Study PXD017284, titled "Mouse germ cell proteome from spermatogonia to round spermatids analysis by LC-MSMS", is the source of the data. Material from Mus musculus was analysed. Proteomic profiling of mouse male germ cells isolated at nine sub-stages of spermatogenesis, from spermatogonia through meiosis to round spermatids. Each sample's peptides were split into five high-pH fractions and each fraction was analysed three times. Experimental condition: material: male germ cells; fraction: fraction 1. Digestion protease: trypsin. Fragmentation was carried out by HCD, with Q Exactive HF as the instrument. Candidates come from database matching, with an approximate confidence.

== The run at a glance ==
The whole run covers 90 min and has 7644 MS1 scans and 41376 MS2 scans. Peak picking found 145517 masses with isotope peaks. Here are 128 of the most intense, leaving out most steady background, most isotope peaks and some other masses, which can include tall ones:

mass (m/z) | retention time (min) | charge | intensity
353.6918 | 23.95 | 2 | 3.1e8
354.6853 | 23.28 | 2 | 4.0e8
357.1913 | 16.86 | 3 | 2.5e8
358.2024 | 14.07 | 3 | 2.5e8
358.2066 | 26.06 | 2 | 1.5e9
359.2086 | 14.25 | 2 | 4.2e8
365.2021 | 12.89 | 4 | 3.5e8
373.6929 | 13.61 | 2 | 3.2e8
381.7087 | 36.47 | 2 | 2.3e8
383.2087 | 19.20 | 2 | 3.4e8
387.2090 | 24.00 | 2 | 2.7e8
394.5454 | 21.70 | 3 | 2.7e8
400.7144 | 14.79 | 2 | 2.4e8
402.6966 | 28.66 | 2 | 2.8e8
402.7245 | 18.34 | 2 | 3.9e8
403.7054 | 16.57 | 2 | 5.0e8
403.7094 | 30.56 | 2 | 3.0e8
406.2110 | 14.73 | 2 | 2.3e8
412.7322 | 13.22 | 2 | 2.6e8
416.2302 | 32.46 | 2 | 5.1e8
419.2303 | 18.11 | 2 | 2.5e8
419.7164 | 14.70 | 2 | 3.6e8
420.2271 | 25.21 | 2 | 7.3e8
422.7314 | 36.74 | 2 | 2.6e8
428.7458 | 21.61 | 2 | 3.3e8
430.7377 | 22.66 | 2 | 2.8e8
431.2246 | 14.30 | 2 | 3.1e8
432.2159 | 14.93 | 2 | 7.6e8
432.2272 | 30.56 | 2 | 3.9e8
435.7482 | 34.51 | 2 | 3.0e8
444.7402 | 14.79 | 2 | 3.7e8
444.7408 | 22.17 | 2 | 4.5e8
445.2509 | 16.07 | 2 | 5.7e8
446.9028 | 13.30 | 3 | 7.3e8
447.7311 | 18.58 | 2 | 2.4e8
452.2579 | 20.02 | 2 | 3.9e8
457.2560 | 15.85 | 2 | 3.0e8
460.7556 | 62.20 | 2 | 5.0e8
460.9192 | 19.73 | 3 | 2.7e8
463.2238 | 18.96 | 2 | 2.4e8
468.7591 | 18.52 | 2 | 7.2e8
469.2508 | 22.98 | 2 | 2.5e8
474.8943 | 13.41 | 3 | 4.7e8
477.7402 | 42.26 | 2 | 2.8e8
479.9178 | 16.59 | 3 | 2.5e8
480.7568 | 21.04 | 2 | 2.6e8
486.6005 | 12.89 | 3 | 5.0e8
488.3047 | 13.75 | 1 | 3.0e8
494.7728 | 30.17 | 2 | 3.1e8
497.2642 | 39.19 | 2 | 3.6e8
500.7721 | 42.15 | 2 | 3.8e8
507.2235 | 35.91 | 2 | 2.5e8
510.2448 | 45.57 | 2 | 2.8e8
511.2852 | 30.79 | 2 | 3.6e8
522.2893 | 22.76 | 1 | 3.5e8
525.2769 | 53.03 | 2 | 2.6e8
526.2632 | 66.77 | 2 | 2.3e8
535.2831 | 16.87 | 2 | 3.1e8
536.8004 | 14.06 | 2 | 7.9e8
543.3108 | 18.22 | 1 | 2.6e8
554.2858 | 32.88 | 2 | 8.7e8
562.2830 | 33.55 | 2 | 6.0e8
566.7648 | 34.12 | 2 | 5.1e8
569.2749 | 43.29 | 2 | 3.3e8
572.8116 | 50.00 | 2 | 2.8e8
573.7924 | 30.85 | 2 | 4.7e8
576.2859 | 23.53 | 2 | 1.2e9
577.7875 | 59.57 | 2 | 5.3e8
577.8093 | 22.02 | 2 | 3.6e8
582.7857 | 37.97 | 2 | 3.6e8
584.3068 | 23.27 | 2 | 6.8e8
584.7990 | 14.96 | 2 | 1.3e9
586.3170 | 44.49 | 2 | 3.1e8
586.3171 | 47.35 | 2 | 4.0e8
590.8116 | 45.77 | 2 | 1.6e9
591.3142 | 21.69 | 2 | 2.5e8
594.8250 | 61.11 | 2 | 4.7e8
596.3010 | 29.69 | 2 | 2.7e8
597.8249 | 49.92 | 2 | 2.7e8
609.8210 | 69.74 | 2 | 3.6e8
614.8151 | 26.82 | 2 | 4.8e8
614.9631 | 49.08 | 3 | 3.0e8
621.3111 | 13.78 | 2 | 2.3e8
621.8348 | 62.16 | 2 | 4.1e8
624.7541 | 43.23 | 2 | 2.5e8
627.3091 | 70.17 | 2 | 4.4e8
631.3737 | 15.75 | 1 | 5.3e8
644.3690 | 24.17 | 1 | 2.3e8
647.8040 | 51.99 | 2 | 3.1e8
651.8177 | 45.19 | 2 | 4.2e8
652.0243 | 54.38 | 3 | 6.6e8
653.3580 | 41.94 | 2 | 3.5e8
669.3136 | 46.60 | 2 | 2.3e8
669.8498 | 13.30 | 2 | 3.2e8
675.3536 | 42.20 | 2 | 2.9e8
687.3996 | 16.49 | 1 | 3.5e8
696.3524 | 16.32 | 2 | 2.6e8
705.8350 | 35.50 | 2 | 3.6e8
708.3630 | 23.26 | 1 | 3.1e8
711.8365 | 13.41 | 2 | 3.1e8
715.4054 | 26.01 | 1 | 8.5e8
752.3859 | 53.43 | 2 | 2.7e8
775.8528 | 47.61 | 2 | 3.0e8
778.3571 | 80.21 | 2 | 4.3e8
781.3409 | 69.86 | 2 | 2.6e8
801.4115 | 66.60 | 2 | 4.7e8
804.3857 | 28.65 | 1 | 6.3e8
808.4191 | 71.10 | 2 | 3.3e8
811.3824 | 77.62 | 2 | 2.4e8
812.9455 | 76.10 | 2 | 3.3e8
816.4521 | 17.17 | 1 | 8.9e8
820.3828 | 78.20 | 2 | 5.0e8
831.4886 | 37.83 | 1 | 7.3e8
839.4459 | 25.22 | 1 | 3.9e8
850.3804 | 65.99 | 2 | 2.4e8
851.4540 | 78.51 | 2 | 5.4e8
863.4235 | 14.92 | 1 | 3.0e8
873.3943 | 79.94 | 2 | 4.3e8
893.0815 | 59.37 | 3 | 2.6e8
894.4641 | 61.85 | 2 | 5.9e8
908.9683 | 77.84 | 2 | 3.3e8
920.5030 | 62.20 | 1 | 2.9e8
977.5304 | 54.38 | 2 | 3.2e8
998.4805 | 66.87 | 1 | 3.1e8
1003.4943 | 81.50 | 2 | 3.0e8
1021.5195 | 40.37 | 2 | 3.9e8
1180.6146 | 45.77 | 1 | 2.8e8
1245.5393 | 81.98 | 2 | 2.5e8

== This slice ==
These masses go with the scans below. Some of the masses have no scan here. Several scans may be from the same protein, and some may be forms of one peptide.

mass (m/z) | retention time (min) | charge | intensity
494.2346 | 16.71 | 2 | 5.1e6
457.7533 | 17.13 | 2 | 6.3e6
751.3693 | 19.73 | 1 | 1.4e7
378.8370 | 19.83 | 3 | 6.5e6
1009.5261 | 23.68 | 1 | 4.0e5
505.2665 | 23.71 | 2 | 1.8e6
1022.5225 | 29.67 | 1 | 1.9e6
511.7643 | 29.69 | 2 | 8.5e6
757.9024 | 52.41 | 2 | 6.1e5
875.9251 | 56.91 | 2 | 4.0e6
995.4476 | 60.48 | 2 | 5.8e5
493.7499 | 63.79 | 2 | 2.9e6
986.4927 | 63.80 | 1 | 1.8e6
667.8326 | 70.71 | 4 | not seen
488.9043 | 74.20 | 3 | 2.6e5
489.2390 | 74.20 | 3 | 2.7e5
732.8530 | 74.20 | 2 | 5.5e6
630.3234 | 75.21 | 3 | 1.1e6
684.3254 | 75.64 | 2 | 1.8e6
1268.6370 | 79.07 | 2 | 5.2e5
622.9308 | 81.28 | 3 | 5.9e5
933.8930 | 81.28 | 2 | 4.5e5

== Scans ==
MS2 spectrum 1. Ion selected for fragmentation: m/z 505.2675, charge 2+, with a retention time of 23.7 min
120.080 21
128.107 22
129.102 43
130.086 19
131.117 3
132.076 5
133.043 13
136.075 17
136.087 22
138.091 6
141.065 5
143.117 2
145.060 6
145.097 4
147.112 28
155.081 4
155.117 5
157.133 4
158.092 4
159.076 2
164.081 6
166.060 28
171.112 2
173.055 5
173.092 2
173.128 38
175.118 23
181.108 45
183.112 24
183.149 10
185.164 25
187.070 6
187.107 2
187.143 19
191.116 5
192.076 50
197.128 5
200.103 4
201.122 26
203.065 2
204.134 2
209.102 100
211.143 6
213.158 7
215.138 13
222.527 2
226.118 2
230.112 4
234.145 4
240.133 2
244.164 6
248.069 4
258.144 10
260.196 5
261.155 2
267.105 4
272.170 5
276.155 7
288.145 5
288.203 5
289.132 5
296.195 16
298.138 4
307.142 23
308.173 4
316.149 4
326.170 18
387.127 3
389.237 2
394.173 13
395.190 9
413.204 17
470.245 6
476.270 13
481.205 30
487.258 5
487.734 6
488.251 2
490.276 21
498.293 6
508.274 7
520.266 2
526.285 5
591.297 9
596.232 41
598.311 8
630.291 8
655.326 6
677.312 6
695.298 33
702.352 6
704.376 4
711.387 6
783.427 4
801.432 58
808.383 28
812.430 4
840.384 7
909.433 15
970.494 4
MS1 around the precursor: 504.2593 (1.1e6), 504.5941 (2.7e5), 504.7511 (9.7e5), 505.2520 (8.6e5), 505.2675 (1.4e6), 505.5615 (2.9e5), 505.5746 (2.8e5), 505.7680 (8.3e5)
Potential peptides:
1. AHPLDSLEK, 99%
Assignments: 129.102 y1-H2O+; 130.086 y1-NH3+; 147.112 y1+; 181.108 a2+; 209.102 b2+; 258.144 y2-H2O+; 276.155 y2+; 288.145 b3-H2O+; 298.138 int(LDS-H2O); 316.149 int(LDS); 326.170 int(PLD); 389.237 y3+; 413.204 int(PLDS); 476.270 y4+; 526.285 int(PLDSL); 591.297 y5+; 655.326 int(PLDSLE); 704.376 y6+; 783.427 y7-H2O+; 801.432 y7+
Probable second peptide in the scan: VTLVDSSC[Carbamidomethyl]K (2+, m/z 504.75): 201.122 b2+; 307.142 y2+; 394.173 y3+; 481.205 y4+; 596.232 y5+; 695.298 y6+; 808.383 y7+; 909.433 y8+

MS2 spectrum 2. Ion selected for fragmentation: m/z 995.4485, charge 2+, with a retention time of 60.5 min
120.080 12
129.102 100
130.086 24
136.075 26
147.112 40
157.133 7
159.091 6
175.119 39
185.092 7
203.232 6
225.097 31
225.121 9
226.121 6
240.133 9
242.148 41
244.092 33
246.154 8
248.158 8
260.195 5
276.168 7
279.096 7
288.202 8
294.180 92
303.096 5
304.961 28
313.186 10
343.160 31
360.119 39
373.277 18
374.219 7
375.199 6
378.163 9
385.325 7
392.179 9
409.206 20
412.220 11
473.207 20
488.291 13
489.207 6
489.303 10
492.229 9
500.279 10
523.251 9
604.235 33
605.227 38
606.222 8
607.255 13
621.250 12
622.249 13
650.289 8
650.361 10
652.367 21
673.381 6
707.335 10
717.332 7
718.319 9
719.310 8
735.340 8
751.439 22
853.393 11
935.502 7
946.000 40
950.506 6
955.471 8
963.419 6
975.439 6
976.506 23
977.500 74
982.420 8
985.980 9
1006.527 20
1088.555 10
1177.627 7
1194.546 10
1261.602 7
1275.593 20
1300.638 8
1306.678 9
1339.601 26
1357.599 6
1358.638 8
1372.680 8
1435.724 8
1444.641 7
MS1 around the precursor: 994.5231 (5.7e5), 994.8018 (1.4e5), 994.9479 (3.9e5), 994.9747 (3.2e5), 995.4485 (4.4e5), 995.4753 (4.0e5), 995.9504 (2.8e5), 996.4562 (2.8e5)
Potential peptides:
1. KFMQDPM[Oxidation]EIFVDDETK at M+1, 80%
Assignments: 120.080 imm F; 129.102 y1-H2O+; 130.086 y1-NH3+; 147.112 y1+; 248.158 y2+; 276.168 b2+; 492.229 y4+; 607.255 y5+; 650.289 b5+; 719.310 y12-NH3++; 853.393 y7+; 1339.601 y11+

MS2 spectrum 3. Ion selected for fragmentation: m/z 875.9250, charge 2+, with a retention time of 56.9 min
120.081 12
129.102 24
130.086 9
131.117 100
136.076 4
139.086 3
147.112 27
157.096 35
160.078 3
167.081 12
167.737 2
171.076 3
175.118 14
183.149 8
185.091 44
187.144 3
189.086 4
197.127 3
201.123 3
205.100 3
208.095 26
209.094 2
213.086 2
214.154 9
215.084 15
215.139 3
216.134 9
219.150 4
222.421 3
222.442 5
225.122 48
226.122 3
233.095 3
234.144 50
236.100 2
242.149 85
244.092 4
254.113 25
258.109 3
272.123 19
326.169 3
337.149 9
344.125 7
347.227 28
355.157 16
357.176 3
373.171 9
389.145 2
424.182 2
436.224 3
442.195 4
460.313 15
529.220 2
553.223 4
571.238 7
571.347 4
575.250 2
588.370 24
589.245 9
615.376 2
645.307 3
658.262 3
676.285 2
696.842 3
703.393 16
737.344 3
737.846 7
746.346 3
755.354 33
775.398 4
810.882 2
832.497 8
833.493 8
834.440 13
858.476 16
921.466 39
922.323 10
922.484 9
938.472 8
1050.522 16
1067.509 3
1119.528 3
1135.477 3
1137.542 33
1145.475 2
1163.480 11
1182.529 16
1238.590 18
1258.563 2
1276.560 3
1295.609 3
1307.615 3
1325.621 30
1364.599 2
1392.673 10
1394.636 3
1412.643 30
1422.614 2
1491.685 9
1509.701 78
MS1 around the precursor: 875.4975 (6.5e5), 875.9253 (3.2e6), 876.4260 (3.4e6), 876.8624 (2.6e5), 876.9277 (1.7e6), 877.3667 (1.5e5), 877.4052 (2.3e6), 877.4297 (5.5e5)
Potential peptides:
1. LQPSSTSESMDQLLSK, 99%
Assignments: 129.102 y1-H2O+; 130.086 y1-NH3+; 147.112 y1+; 157.096 int(PS-CO); 167.081 int(PS-H2O); 171.076 int(ST-H2O); 185.091 int(PS); 189.086 int(ST); 201.123 int(LS); 214.154 a2+; 216.134 y2-H2O+; 225.122 b2-NH3+; 234.144 y2+; 242.149 b2+; 244.092 int(DQ); 254.113 int(PSS-H2O); 272.123 int(PSS); 347.227 y3+; 357.176 int(DQL); 373.171 int(PSST); 460.313 y4+; 571.347 y5-NH3+; 588.370 y5+; 589.245 int(PSSTSE); 703.393 y6+; 746.346 y14-H2O++; 755.354 y14++; 810.882 y15-NH3++; 834.440 y7+; 921.466 y8+; 1050.522 y9+; 1119.528 y10-H2O+; 1137.542 y10+; 1145.475 b11-H2O+; 1163.480 b11+; 1238.590 y11+; 1307.615 y12-H2O+; 1325.621 y12+; 1394.636 y13-H2O+; 1412.643 y13+; 1491.685 y14-H2O+; 1509.701 y14+

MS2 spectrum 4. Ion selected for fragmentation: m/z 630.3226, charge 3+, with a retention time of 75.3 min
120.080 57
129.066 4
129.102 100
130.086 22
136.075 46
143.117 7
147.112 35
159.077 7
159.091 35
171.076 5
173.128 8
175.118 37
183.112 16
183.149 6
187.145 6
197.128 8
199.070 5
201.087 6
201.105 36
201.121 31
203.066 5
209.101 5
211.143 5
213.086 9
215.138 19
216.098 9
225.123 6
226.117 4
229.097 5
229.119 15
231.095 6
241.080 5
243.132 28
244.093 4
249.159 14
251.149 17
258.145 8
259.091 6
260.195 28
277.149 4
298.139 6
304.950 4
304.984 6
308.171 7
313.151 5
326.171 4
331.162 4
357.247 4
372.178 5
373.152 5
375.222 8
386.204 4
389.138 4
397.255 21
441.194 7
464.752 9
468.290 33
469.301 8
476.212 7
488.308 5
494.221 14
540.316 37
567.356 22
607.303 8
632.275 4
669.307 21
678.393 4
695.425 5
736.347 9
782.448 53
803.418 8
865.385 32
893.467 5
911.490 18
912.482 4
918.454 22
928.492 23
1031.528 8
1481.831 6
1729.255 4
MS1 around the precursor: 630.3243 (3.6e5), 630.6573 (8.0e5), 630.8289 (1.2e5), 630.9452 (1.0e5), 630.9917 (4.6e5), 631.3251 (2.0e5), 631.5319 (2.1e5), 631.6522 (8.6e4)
Potential peptides:
1. SDKYIEELESQVAHLK, 99%
Assignments: 129.102 y1-H2O+; 130.086 y1-NH3+; 136.075 imm Y; 147.112 y1+; 203.066 b2+; 260.195 y2+; 308.171 int(VAH); 313.151 b3-H2O+; 331.162 b3+; 386.204 int(SQVA); 397.255 y3+; 468.290 y4+; 476.212 b4-H2O+; 494.221 b4+; 567.356 y5+; 607.303 b5+; 678.393 y6-NH3+; 695.425 y6+; 736.347 b6+; 782.448 y7+; 865.385 b7+; 893.467 y8-H2O+; 911.490 y8+

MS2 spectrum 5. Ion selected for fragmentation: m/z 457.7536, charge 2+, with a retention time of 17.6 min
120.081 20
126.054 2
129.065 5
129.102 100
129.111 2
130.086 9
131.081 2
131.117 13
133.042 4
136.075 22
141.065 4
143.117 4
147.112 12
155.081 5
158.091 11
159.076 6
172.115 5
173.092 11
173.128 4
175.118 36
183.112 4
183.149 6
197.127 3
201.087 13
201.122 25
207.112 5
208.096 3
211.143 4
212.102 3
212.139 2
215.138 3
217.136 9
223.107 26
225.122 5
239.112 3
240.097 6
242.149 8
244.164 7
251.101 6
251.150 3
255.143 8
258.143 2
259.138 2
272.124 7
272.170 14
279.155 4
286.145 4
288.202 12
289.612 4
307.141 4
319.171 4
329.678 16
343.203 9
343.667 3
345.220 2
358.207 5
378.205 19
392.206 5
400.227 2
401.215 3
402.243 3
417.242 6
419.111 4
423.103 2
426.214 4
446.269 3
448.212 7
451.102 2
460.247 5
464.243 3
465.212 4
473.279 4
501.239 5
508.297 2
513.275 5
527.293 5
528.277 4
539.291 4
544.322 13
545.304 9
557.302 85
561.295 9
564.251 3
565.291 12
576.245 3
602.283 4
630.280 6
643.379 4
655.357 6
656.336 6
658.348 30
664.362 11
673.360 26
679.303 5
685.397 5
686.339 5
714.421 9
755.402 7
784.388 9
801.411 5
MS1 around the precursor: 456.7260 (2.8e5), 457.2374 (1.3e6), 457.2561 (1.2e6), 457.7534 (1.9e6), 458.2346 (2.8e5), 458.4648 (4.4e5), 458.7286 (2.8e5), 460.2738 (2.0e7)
Potential peptides:
1. AEAVAAVQR, 90%
2. LQQQELR, 5%
The fragments do not clearly separate these candidates.
Assignments for the leading candidate: 158.091 y1-NH3+; 173.092 a2+; 175.118 y1+; 201.087 b2+; 272.124 b3+; 286.145 y2-NH3+; 402.243 y3+; 473.279 y4+; 513.275 b6+; 527.293 y5-NH3+; 544.322 y5+; 643.379 y6+; 714.421 y7+

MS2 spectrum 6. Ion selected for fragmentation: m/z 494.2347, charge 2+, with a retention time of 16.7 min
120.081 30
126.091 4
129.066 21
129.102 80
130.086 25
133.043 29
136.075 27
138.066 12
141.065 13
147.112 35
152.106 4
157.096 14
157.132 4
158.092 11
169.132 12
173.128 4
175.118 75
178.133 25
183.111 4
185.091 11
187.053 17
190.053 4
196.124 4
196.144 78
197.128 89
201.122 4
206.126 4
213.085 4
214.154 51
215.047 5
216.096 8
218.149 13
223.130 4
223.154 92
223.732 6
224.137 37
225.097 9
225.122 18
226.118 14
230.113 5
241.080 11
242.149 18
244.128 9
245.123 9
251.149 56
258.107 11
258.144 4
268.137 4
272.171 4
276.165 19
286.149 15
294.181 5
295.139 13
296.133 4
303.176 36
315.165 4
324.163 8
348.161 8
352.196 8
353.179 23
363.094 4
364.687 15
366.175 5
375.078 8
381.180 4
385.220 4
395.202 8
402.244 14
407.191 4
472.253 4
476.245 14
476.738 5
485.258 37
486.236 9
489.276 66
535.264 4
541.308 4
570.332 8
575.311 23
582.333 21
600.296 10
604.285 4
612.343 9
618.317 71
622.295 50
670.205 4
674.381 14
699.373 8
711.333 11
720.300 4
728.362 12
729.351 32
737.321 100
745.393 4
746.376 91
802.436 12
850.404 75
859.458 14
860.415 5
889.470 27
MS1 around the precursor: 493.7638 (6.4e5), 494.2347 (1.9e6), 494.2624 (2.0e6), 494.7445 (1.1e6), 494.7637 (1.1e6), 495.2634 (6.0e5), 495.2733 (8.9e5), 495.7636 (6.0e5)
Potential peptides:
1. HLDSC[Carbamidomethyl]LSR, 99%
Assignments: 133.043 imm C(cam); 158.092 y1-NH3+; 175.118 y1+; 223.154 a2+; 245.123 y2-NH3+; 251.149 b2+; 268.137 y4++; 348.161 b3-H2O+; 363.094 int(DSC[Carbamidomethyl]); 366.175 b3+; 535.264 y4+; 604.285 y5-H2O+; 622.295 y5+; 720.300 y6-NH3+; 737.321 y6+; 850.404 y7+

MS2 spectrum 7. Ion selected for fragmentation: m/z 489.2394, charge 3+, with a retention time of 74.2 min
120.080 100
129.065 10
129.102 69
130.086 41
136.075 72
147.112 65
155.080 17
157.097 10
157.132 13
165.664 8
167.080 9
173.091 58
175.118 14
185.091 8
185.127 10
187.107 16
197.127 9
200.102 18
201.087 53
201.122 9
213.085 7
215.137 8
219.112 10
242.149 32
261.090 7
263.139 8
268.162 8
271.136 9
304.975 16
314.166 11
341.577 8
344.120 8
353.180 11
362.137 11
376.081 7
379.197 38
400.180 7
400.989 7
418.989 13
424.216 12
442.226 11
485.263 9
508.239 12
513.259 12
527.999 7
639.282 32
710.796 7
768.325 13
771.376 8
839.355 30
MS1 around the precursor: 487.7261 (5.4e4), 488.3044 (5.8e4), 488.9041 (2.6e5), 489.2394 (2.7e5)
Potential peptides:
1. AELAGALAEMETMK at M+1, 99%
Assignments: 129.102 y1-H2O+; 130.086 y1-NH3+; 147.112 y1+; 173.091 a2+; 200.102 int(AGA); 201.087 b2+; 242.149 int(LAG); 314.166 b3+; 362.137 int(MET); 379.197 y3+; 424.216 b5-H2O+; 442.226 b5+; 508.239 y4+; 513.259 b6+; 639.282 y5+; 768.325 y6+; 839.355 y7+

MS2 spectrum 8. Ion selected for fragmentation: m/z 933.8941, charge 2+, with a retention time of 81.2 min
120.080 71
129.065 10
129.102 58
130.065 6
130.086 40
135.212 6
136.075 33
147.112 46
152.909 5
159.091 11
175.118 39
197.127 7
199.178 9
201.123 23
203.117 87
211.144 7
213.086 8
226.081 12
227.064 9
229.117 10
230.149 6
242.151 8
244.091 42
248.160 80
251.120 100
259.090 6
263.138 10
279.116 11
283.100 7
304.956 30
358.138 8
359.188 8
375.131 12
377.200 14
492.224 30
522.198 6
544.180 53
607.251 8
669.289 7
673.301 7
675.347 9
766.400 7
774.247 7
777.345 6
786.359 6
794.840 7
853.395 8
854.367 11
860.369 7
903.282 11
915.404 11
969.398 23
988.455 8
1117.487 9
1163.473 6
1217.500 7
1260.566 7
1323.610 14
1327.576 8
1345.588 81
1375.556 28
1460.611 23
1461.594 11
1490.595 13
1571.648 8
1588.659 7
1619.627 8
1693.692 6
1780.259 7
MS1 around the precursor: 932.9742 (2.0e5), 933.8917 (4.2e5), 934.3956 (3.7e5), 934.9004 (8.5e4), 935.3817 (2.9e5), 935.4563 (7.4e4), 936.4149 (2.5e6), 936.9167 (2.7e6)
Potential peptides:
1. FMQDPMEIFVDDETK with a sodium ion in place of a proton (+21.982 Da); the site is not settled, 90%
Assignments: 120.080 imm F; 129.102 y1-H2O+; 130.086 y1-NH3+; 147.112 y1+; 213.086 int(DP); 230.149 y2-H2O+; 244.091 int(QD); 248.160 y2+; 251.120 a2+; 279.116 b2+; 359.188 y3-H2O+; 375.131 int(MQD); 377.200 y3+; 492.224 y4+; 522.198 b4+; 607.251 y5+; 673.301 y11++; 794.840 y13++; 853.395 y7+; 860.369 y14++; 1117.487 y9+; 1327.576 y11-H2O+; 1345.588 y11+; 1375.556 b11+; 1460.611 y12+; 1490.595 b12+; 1571.648 y13-NH3+; 1588.659 y13+; 1619.627 b13+

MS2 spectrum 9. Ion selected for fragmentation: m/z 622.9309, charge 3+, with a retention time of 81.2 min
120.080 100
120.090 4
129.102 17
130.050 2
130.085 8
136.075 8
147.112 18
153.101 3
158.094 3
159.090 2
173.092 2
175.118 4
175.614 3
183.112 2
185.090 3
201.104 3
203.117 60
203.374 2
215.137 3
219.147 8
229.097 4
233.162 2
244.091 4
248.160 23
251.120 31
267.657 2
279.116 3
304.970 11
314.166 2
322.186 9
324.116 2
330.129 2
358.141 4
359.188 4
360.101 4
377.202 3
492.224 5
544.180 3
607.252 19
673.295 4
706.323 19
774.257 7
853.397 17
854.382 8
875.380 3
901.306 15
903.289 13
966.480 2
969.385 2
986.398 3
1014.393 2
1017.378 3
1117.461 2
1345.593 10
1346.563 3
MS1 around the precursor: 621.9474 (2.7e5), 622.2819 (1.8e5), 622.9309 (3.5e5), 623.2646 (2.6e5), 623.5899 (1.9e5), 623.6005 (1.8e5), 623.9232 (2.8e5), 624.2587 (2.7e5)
The same neutral mass as scan 8, in a different charge state and at about the same time. The peaks in common include that scan's y1+, y2+, y3+, y4+, y5+, y7+, y11+ and y11++.
Potential peptides:
1. FMQDPMEIFVDDETK + a sodium ion in place of a proton (+21.982 Da) (site open), 90%
Assignments: 120.080 imm F; 129.102 y1-H2O+; 130.085 y1-NH3+; 147.112 y1+; 201.104 int(PM-CO); 229.097 int(PM); 244.091 int(QD); 248.160 y2+; 251.120 a2+; 279.116 b2+; 330.129 int(VDD); 359.188 y3-H2O+; 360.101 int(DDE); 377.202 y3+; 492.224 y4+; 607.252 y5+; 673.295 y11++; 706.323 y6+; 853.397 y7+; 901.306 b7+; 966.480 y8+; 1014.393 b8+; 1345.593 y11+

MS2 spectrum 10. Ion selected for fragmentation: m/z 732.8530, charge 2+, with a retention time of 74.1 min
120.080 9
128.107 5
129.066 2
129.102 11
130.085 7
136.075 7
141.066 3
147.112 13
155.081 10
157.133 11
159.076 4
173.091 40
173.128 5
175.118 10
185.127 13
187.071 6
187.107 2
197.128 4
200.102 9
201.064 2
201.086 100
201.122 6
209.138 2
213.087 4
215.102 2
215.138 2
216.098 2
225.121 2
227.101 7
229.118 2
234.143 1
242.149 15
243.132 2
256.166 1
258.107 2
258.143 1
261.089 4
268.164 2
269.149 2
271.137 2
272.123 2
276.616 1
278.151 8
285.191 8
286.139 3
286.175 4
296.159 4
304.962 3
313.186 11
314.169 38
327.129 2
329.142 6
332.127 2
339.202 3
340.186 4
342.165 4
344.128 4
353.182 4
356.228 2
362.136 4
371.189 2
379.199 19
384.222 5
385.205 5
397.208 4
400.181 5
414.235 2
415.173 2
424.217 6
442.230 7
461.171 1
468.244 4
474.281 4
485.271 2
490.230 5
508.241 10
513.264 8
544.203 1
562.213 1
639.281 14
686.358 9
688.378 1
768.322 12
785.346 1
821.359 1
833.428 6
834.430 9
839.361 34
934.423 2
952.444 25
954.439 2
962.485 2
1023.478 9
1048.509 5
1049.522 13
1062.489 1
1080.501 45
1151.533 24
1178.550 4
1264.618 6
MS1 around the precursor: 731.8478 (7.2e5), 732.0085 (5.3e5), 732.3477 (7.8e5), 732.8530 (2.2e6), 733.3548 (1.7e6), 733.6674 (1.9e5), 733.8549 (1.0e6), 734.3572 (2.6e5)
Potential peptides:
1. AELAGALAEMETMK, 99%
Assignments: 129.066 int(AG); 129.102 y1-H2O+; 130.085 y1-NH3+; 147.112 y1+; 157.133 int(LA-CO); 173.091 a2+; 185.127 int(LA); 200.102 int(AGA); 201.086 b2+; 215.138 int(EL-CO); 225.121 int(EL-H2O); 242.149 int(LAG); 243.132 int(EL); 256.166 int(ALA); 261.089 int(EM); 278.151 y2+; 286.175 a3+; 296.159 b3-H2O+; 313.186 int(LAGA); 314.169 b3+; 332.127 int(AEM); 344.128 int(MET-H2O); 362.136 int(MET); 371.189 int(ELAG); 379.199 y3+; 385.205 b4+; 414.235 a5+; 424.217 b5-H2O+; 442.230 b5+; 461.171 int(AEME); 485.271 a6+; 490.230 y4-H2O+; 508.241 y4+; 513.264 b6+; 639.281 y5+; 768.322 y6+; 839.361 y7+; 934.423 y8-H2O+; 952.444 y8+; 1023.478 y9+; 1062.489 y10-H2O+; 1080.501 y10+; 1151.533 y11+; 1264.618 y12+

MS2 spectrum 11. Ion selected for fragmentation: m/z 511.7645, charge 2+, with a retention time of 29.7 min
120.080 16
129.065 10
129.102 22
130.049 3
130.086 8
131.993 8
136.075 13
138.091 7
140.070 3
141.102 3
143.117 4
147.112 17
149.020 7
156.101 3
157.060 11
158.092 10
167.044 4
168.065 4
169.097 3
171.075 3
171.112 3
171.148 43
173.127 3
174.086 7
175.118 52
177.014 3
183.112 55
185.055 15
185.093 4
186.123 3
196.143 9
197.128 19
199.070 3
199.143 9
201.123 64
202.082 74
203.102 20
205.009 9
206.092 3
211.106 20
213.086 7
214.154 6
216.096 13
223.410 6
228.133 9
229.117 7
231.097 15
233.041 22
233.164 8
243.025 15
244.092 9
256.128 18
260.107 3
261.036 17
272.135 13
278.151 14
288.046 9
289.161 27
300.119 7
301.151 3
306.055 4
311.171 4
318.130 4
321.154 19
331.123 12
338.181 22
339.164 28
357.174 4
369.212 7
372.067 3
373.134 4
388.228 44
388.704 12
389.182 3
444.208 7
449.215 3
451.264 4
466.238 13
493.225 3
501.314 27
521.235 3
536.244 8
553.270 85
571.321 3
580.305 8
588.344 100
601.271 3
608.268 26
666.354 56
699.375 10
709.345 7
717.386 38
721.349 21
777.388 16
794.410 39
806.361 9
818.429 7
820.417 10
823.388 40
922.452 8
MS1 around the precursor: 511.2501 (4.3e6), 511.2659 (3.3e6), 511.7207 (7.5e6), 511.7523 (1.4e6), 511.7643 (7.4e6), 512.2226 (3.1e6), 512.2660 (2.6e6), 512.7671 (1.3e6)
Potential peptides:
1. EVQISQYR, 99%
Assignments: 136.075 imm Y; 158.092 y1-NH3+; 175.118 y1+; 201.123 a2+; 211.106 b2-H2O+; 229.117 b2+; 321.154 y2-NH3+; 338.181 y2+; 339.164 b3-H2O+; 357.174 b3+; 388.704 y6-H2O++; 449.215 y3-NH3+; 466.238 y3+; 536.244 y4-NH3+; 553.270 y4+; 666.354 y5+; 777.388 y6-NH3+; 794.410 y6+
Probable second peptide in the scan: SNVLSNEMK (2+, m/z 511.25): 147.112 y1+; 202.082 b2+; 278.151 y2+; 301.151 b3+; 521.235 y4+; 608.268 y5+; 721.349 y6+; 820.417 y7+

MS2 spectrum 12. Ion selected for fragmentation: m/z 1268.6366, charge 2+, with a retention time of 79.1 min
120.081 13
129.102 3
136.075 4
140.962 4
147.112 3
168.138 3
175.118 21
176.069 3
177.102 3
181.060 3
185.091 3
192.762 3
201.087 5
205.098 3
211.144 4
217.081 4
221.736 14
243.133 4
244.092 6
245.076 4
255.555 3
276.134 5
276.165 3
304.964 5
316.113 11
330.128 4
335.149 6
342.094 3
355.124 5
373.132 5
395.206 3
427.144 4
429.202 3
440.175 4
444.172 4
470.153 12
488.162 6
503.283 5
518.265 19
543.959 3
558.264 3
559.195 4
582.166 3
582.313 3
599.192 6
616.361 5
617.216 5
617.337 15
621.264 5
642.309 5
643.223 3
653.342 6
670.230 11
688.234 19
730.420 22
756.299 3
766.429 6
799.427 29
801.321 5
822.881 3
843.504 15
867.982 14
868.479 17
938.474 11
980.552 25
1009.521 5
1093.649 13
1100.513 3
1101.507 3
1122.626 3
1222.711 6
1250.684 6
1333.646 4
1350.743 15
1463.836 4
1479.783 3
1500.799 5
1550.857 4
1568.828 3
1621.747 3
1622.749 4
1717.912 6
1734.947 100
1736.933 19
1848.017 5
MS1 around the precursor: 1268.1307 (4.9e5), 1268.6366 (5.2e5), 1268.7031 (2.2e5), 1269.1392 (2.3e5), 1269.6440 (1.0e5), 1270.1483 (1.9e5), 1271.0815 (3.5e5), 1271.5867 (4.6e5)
Potential peptides:
1. EDQDEALPSSIQELHLLVQNTR at M+1, 99%
Assignments: 175.118 y1+; 185.091 int(PS); 201.087 int(EA); 211.144 int(LP); 217.081 a2+; 243.133 int(EL); 244.092 int(DQ); 245.076 b2+; 276.165 y2+; 316.113 int(DEA); 355.124 b3-H2O+; 373.132 b3+; 444.172 int(QDEA); 470.153 b4-H2O+; 488.162 b4+; 518.265 y4+; 599.192 b5-H2O+; 617.216 b5+; 617.337 y5+; 642.309 int(PSSIQE); 670.230 b6-H2O+; 688.234 b6+; 730.420 y6+; 801.321 b7+; 843.504 y7+; 867.982 y15++; 868.479 y15++ 13C; 980.552 y8+; 1009.521 b18++; 1093.649 y9+; 1222.711 y10+; 1350.743 y11+; 1463.836 y12+; 1550.857 y13+; 1717.912 y15-NH3+; 1734.947 y15+; 1848.017 y16+

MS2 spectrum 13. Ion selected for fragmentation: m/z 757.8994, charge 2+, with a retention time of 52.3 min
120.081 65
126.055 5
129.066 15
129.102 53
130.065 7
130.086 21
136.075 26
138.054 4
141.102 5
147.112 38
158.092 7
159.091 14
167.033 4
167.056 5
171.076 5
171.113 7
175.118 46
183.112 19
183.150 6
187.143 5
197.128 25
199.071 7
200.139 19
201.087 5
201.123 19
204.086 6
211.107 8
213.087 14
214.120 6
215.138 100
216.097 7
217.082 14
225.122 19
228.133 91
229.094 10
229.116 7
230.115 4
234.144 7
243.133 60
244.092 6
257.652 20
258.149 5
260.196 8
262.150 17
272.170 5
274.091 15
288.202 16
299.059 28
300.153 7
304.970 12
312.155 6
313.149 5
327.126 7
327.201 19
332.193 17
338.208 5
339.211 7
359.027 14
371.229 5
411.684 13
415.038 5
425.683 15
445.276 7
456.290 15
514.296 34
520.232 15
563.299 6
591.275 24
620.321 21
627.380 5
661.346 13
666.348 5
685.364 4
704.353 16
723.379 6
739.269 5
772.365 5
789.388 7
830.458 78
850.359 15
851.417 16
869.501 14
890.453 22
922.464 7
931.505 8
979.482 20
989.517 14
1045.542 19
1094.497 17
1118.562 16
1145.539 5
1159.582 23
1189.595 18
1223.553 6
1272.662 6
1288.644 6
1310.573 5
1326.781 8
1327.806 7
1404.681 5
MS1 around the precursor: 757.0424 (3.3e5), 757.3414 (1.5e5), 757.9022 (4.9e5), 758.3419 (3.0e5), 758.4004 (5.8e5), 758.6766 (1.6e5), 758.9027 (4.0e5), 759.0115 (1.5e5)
Potential peptides:
1. EIINNTPLGSSELK, 99%
Assignments: 129.102 y1-H2O+; 130.086 y1-NH3+; 147.112 y1+; 215.138 a2+; 225.122 b2-H2O+; 243.133 b2+; 260.196 y2+; 313.149 int(NTP); 338.208 b3-H2O+; 371.229 y3-H2O+; 563.299 y5+; 620.321 y6+; 830.458 y8+; 931.505 y9+; 1045.542 y10+; 1159.582 y11+; 1272.662 y12+

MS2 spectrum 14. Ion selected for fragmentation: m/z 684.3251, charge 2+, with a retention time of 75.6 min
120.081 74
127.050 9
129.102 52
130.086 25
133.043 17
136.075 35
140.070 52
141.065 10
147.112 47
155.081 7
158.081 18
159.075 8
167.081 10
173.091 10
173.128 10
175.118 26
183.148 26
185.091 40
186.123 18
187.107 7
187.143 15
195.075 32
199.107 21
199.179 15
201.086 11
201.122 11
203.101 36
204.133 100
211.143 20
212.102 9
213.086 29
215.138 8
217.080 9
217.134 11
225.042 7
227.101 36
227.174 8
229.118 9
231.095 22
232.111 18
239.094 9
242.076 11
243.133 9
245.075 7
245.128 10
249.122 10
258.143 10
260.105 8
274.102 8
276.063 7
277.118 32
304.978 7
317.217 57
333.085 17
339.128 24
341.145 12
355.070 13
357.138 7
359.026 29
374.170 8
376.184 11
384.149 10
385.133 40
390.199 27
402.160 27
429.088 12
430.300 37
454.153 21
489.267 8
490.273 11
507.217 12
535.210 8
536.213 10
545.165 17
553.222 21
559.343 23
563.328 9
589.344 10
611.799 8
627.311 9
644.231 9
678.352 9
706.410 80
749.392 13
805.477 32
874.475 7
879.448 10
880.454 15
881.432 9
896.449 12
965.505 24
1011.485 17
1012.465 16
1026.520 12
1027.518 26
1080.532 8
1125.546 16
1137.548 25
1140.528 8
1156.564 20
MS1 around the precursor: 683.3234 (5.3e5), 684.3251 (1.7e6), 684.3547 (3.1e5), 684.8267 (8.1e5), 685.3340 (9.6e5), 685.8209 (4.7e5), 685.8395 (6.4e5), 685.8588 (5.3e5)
Potential peptides:
1. ETGDC[Carbamidomethyl]VFELLGK, 99%
Assignments: 120.081 imm F; 129.102 y1-H2O+; 130.086 y1-NH3+; 133.043 imm C(cam); 147.112 y1+; 186.123 y2-H2O+; 187.107 y2-NH3+; 203.101 a2+; 204.133 y2+; 213.086 b2-H2O+; 231.095 b2+; 274.102 int(TGD); 317.217 y3+; 333.085 int(GDC[Carbamidomethyl]); 376.184 int(VFE); 385.133 b4-H2O+; 390.199 int(FEL); 430.300 y4+; 489.267 int(VFEL); 536.213 int(C[Carbamidomethyl]VFE); 545.165 b5-H2O+; 559.343 y5+; 644.231 b6-H2O+; 706.410 y6+; 805.477 y7+; 965.505 y8+; 1080.532 y9+; 1137.548 y10+

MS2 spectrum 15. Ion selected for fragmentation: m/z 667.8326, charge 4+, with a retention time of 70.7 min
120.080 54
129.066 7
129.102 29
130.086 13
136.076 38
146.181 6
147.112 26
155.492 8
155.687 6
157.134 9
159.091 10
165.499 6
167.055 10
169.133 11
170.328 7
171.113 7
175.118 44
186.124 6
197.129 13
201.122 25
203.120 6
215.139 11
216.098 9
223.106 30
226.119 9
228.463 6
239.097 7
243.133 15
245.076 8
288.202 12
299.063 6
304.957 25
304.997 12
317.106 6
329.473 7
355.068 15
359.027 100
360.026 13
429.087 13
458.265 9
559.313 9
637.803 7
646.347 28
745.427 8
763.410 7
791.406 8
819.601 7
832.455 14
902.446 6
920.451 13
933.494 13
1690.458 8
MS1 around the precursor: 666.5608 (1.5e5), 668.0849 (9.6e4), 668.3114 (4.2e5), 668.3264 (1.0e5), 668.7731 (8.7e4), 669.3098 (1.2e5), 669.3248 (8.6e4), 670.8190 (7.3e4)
Potential peptides:
1. GAPVPATALEEDDEVQITSVSTSVPR, 90%
Assignments: 129.066 b2+; 175.118 y1+; 186.124 y3++; 226.119 b3+; 458.265 y4+; 559.313 y5+; 646.347 y6+; 745.427 y7+; 832.455 y8+; 933.494 y9+

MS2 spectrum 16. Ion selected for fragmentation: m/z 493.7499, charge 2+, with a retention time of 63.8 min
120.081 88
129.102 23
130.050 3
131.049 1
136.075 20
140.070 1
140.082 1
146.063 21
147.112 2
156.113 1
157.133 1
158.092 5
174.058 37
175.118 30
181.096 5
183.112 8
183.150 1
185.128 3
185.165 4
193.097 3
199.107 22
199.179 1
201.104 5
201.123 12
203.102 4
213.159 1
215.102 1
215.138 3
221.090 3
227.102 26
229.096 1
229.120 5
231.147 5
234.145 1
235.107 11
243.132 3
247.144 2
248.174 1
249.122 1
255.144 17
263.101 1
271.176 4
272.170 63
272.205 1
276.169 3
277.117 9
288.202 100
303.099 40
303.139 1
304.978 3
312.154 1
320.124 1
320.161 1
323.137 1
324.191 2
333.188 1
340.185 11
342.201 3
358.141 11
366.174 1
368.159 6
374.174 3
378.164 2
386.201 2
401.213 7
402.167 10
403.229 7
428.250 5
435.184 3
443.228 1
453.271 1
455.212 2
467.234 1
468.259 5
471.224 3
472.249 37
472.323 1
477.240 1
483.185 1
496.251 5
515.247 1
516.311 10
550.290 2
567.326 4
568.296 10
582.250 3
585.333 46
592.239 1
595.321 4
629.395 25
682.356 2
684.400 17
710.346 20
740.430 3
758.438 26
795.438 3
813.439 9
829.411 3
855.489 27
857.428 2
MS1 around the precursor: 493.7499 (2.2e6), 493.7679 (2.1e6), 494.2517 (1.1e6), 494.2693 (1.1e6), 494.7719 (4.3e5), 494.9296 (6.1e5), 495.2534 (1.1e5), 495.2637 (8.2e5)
Potential peptides:
1. [Acetyl]-MEVLAEPR, 99%
Assignments: 146.063 a1+; 158.092 y1-NH3+; 174.058 b1+; 175.118 y1+; 255.144 y2-NH3+; 272.170 y2+; 303.099 b2+; 324.191 int(EVL-H2O); 342.201 int(EVL); 374.174 a3+; 401.213 y3+; 402.167 b3+; 472.249 y4+; 515.247 b4+; 567.326 y5-H2O+; 585.333 y5+; 684.400 y6+; 795.438 y7-H2O+; 813.439 y7+
Probable second peptide in the scan: MPELIDIR (2+, m/z 493.77): 288.202 y2+; 358.141 b3+; 403.229 y3+; 471.224 b4+; 516.311 y4+; 629.395 y5+; 758.438 y6+; 855.489 y7+

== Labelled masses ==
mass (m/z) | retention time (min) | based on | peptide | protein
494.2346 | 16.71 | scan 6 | HLDSC[Carbamidomethyl]LSR | Rad18
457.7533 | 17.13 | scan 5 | AEAVAAVQR | Rabep2
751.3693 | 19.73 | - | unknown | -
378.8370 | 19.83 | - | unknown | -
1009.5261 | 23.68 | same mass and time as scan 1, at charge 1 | AHPLDSLEK | Rabep2
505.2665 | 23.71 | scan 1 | AHPLDSLEK | Rabep2
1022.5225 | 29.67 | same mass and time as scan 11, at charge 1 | EVQISQYR | Rcor2
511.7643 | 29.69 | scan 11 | EVQISQYR | Rcor2
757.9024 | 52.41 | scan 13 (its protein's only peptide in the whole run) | EIINNTPLGSSELK | Iqcb1 (rests on one peptide)
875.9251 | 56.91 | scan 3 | LQPSSTSESMDQLLSK | Atxn2
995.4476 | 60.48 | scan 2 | KFMQDPM[Oxidation]EIFVDDETK at M+1 (uncertain) | Ddx39b, if the peptide is right
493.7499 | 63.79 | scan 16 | [Acetyl]-MEVLAEPR | Rad18
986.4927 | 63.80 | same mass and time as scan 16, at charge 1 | [Acetyl]-MEVLAEPR | Rad18
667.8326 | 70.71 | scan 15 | GAPVPATALEEDDEVQITSVSTSVPR | Rcor2
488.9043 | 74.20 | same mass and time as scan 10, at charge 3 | AELAGALAEMETMK | Rabep2
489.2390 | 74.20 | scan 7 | AELAGALAEMETMK at M+1 | Rabep2
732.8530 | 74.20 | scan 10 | AELAGALAEMETMK | Rabep2
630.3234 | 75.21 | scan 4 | SDKYIEELESQVAHLK | Obi1
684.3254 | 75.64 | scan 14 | ETGDC[Carbamidomethyl]VFELLGK | Rad18
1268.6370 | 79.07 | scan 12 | EDQDEALPSSIQELHLLVQNTR at M+1 | Rabep2
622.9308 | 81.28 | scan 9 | FMQDPMEIFVDDETK with a sodium ion in place of a proton (+21.982 Da) (unlocalised) | Ddx39b
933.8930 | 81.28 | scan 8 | FMQDPMEIFVDDETK and a sodium ion in place of a proton (+21.982 Da), position not fixed by the fragments | Ddx39b

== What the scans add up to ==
- Scans 1, 5, 7, 10 and 12: 4 peptides of Rab GTPase-binding effector protein 2 (Rabep2, Q91WG2). These scans cover residues 32-45, 56-64, 119-127 and 389-410 of its 554 residues.
- Scans 6, 14 and 16: 3 peptides of E3 ubiquitin-protein ligase RAD18 (Rad18, Q9QXK2). These scans cover residues 1-8, 140-151 and 219-226 of its 509 residues.
- Scans 11 and 15: 2 peptides of REST corepressor 2 (Rcor2, Q8C796). These scans cover residues 242-249 and 406-431 of its 523 residues.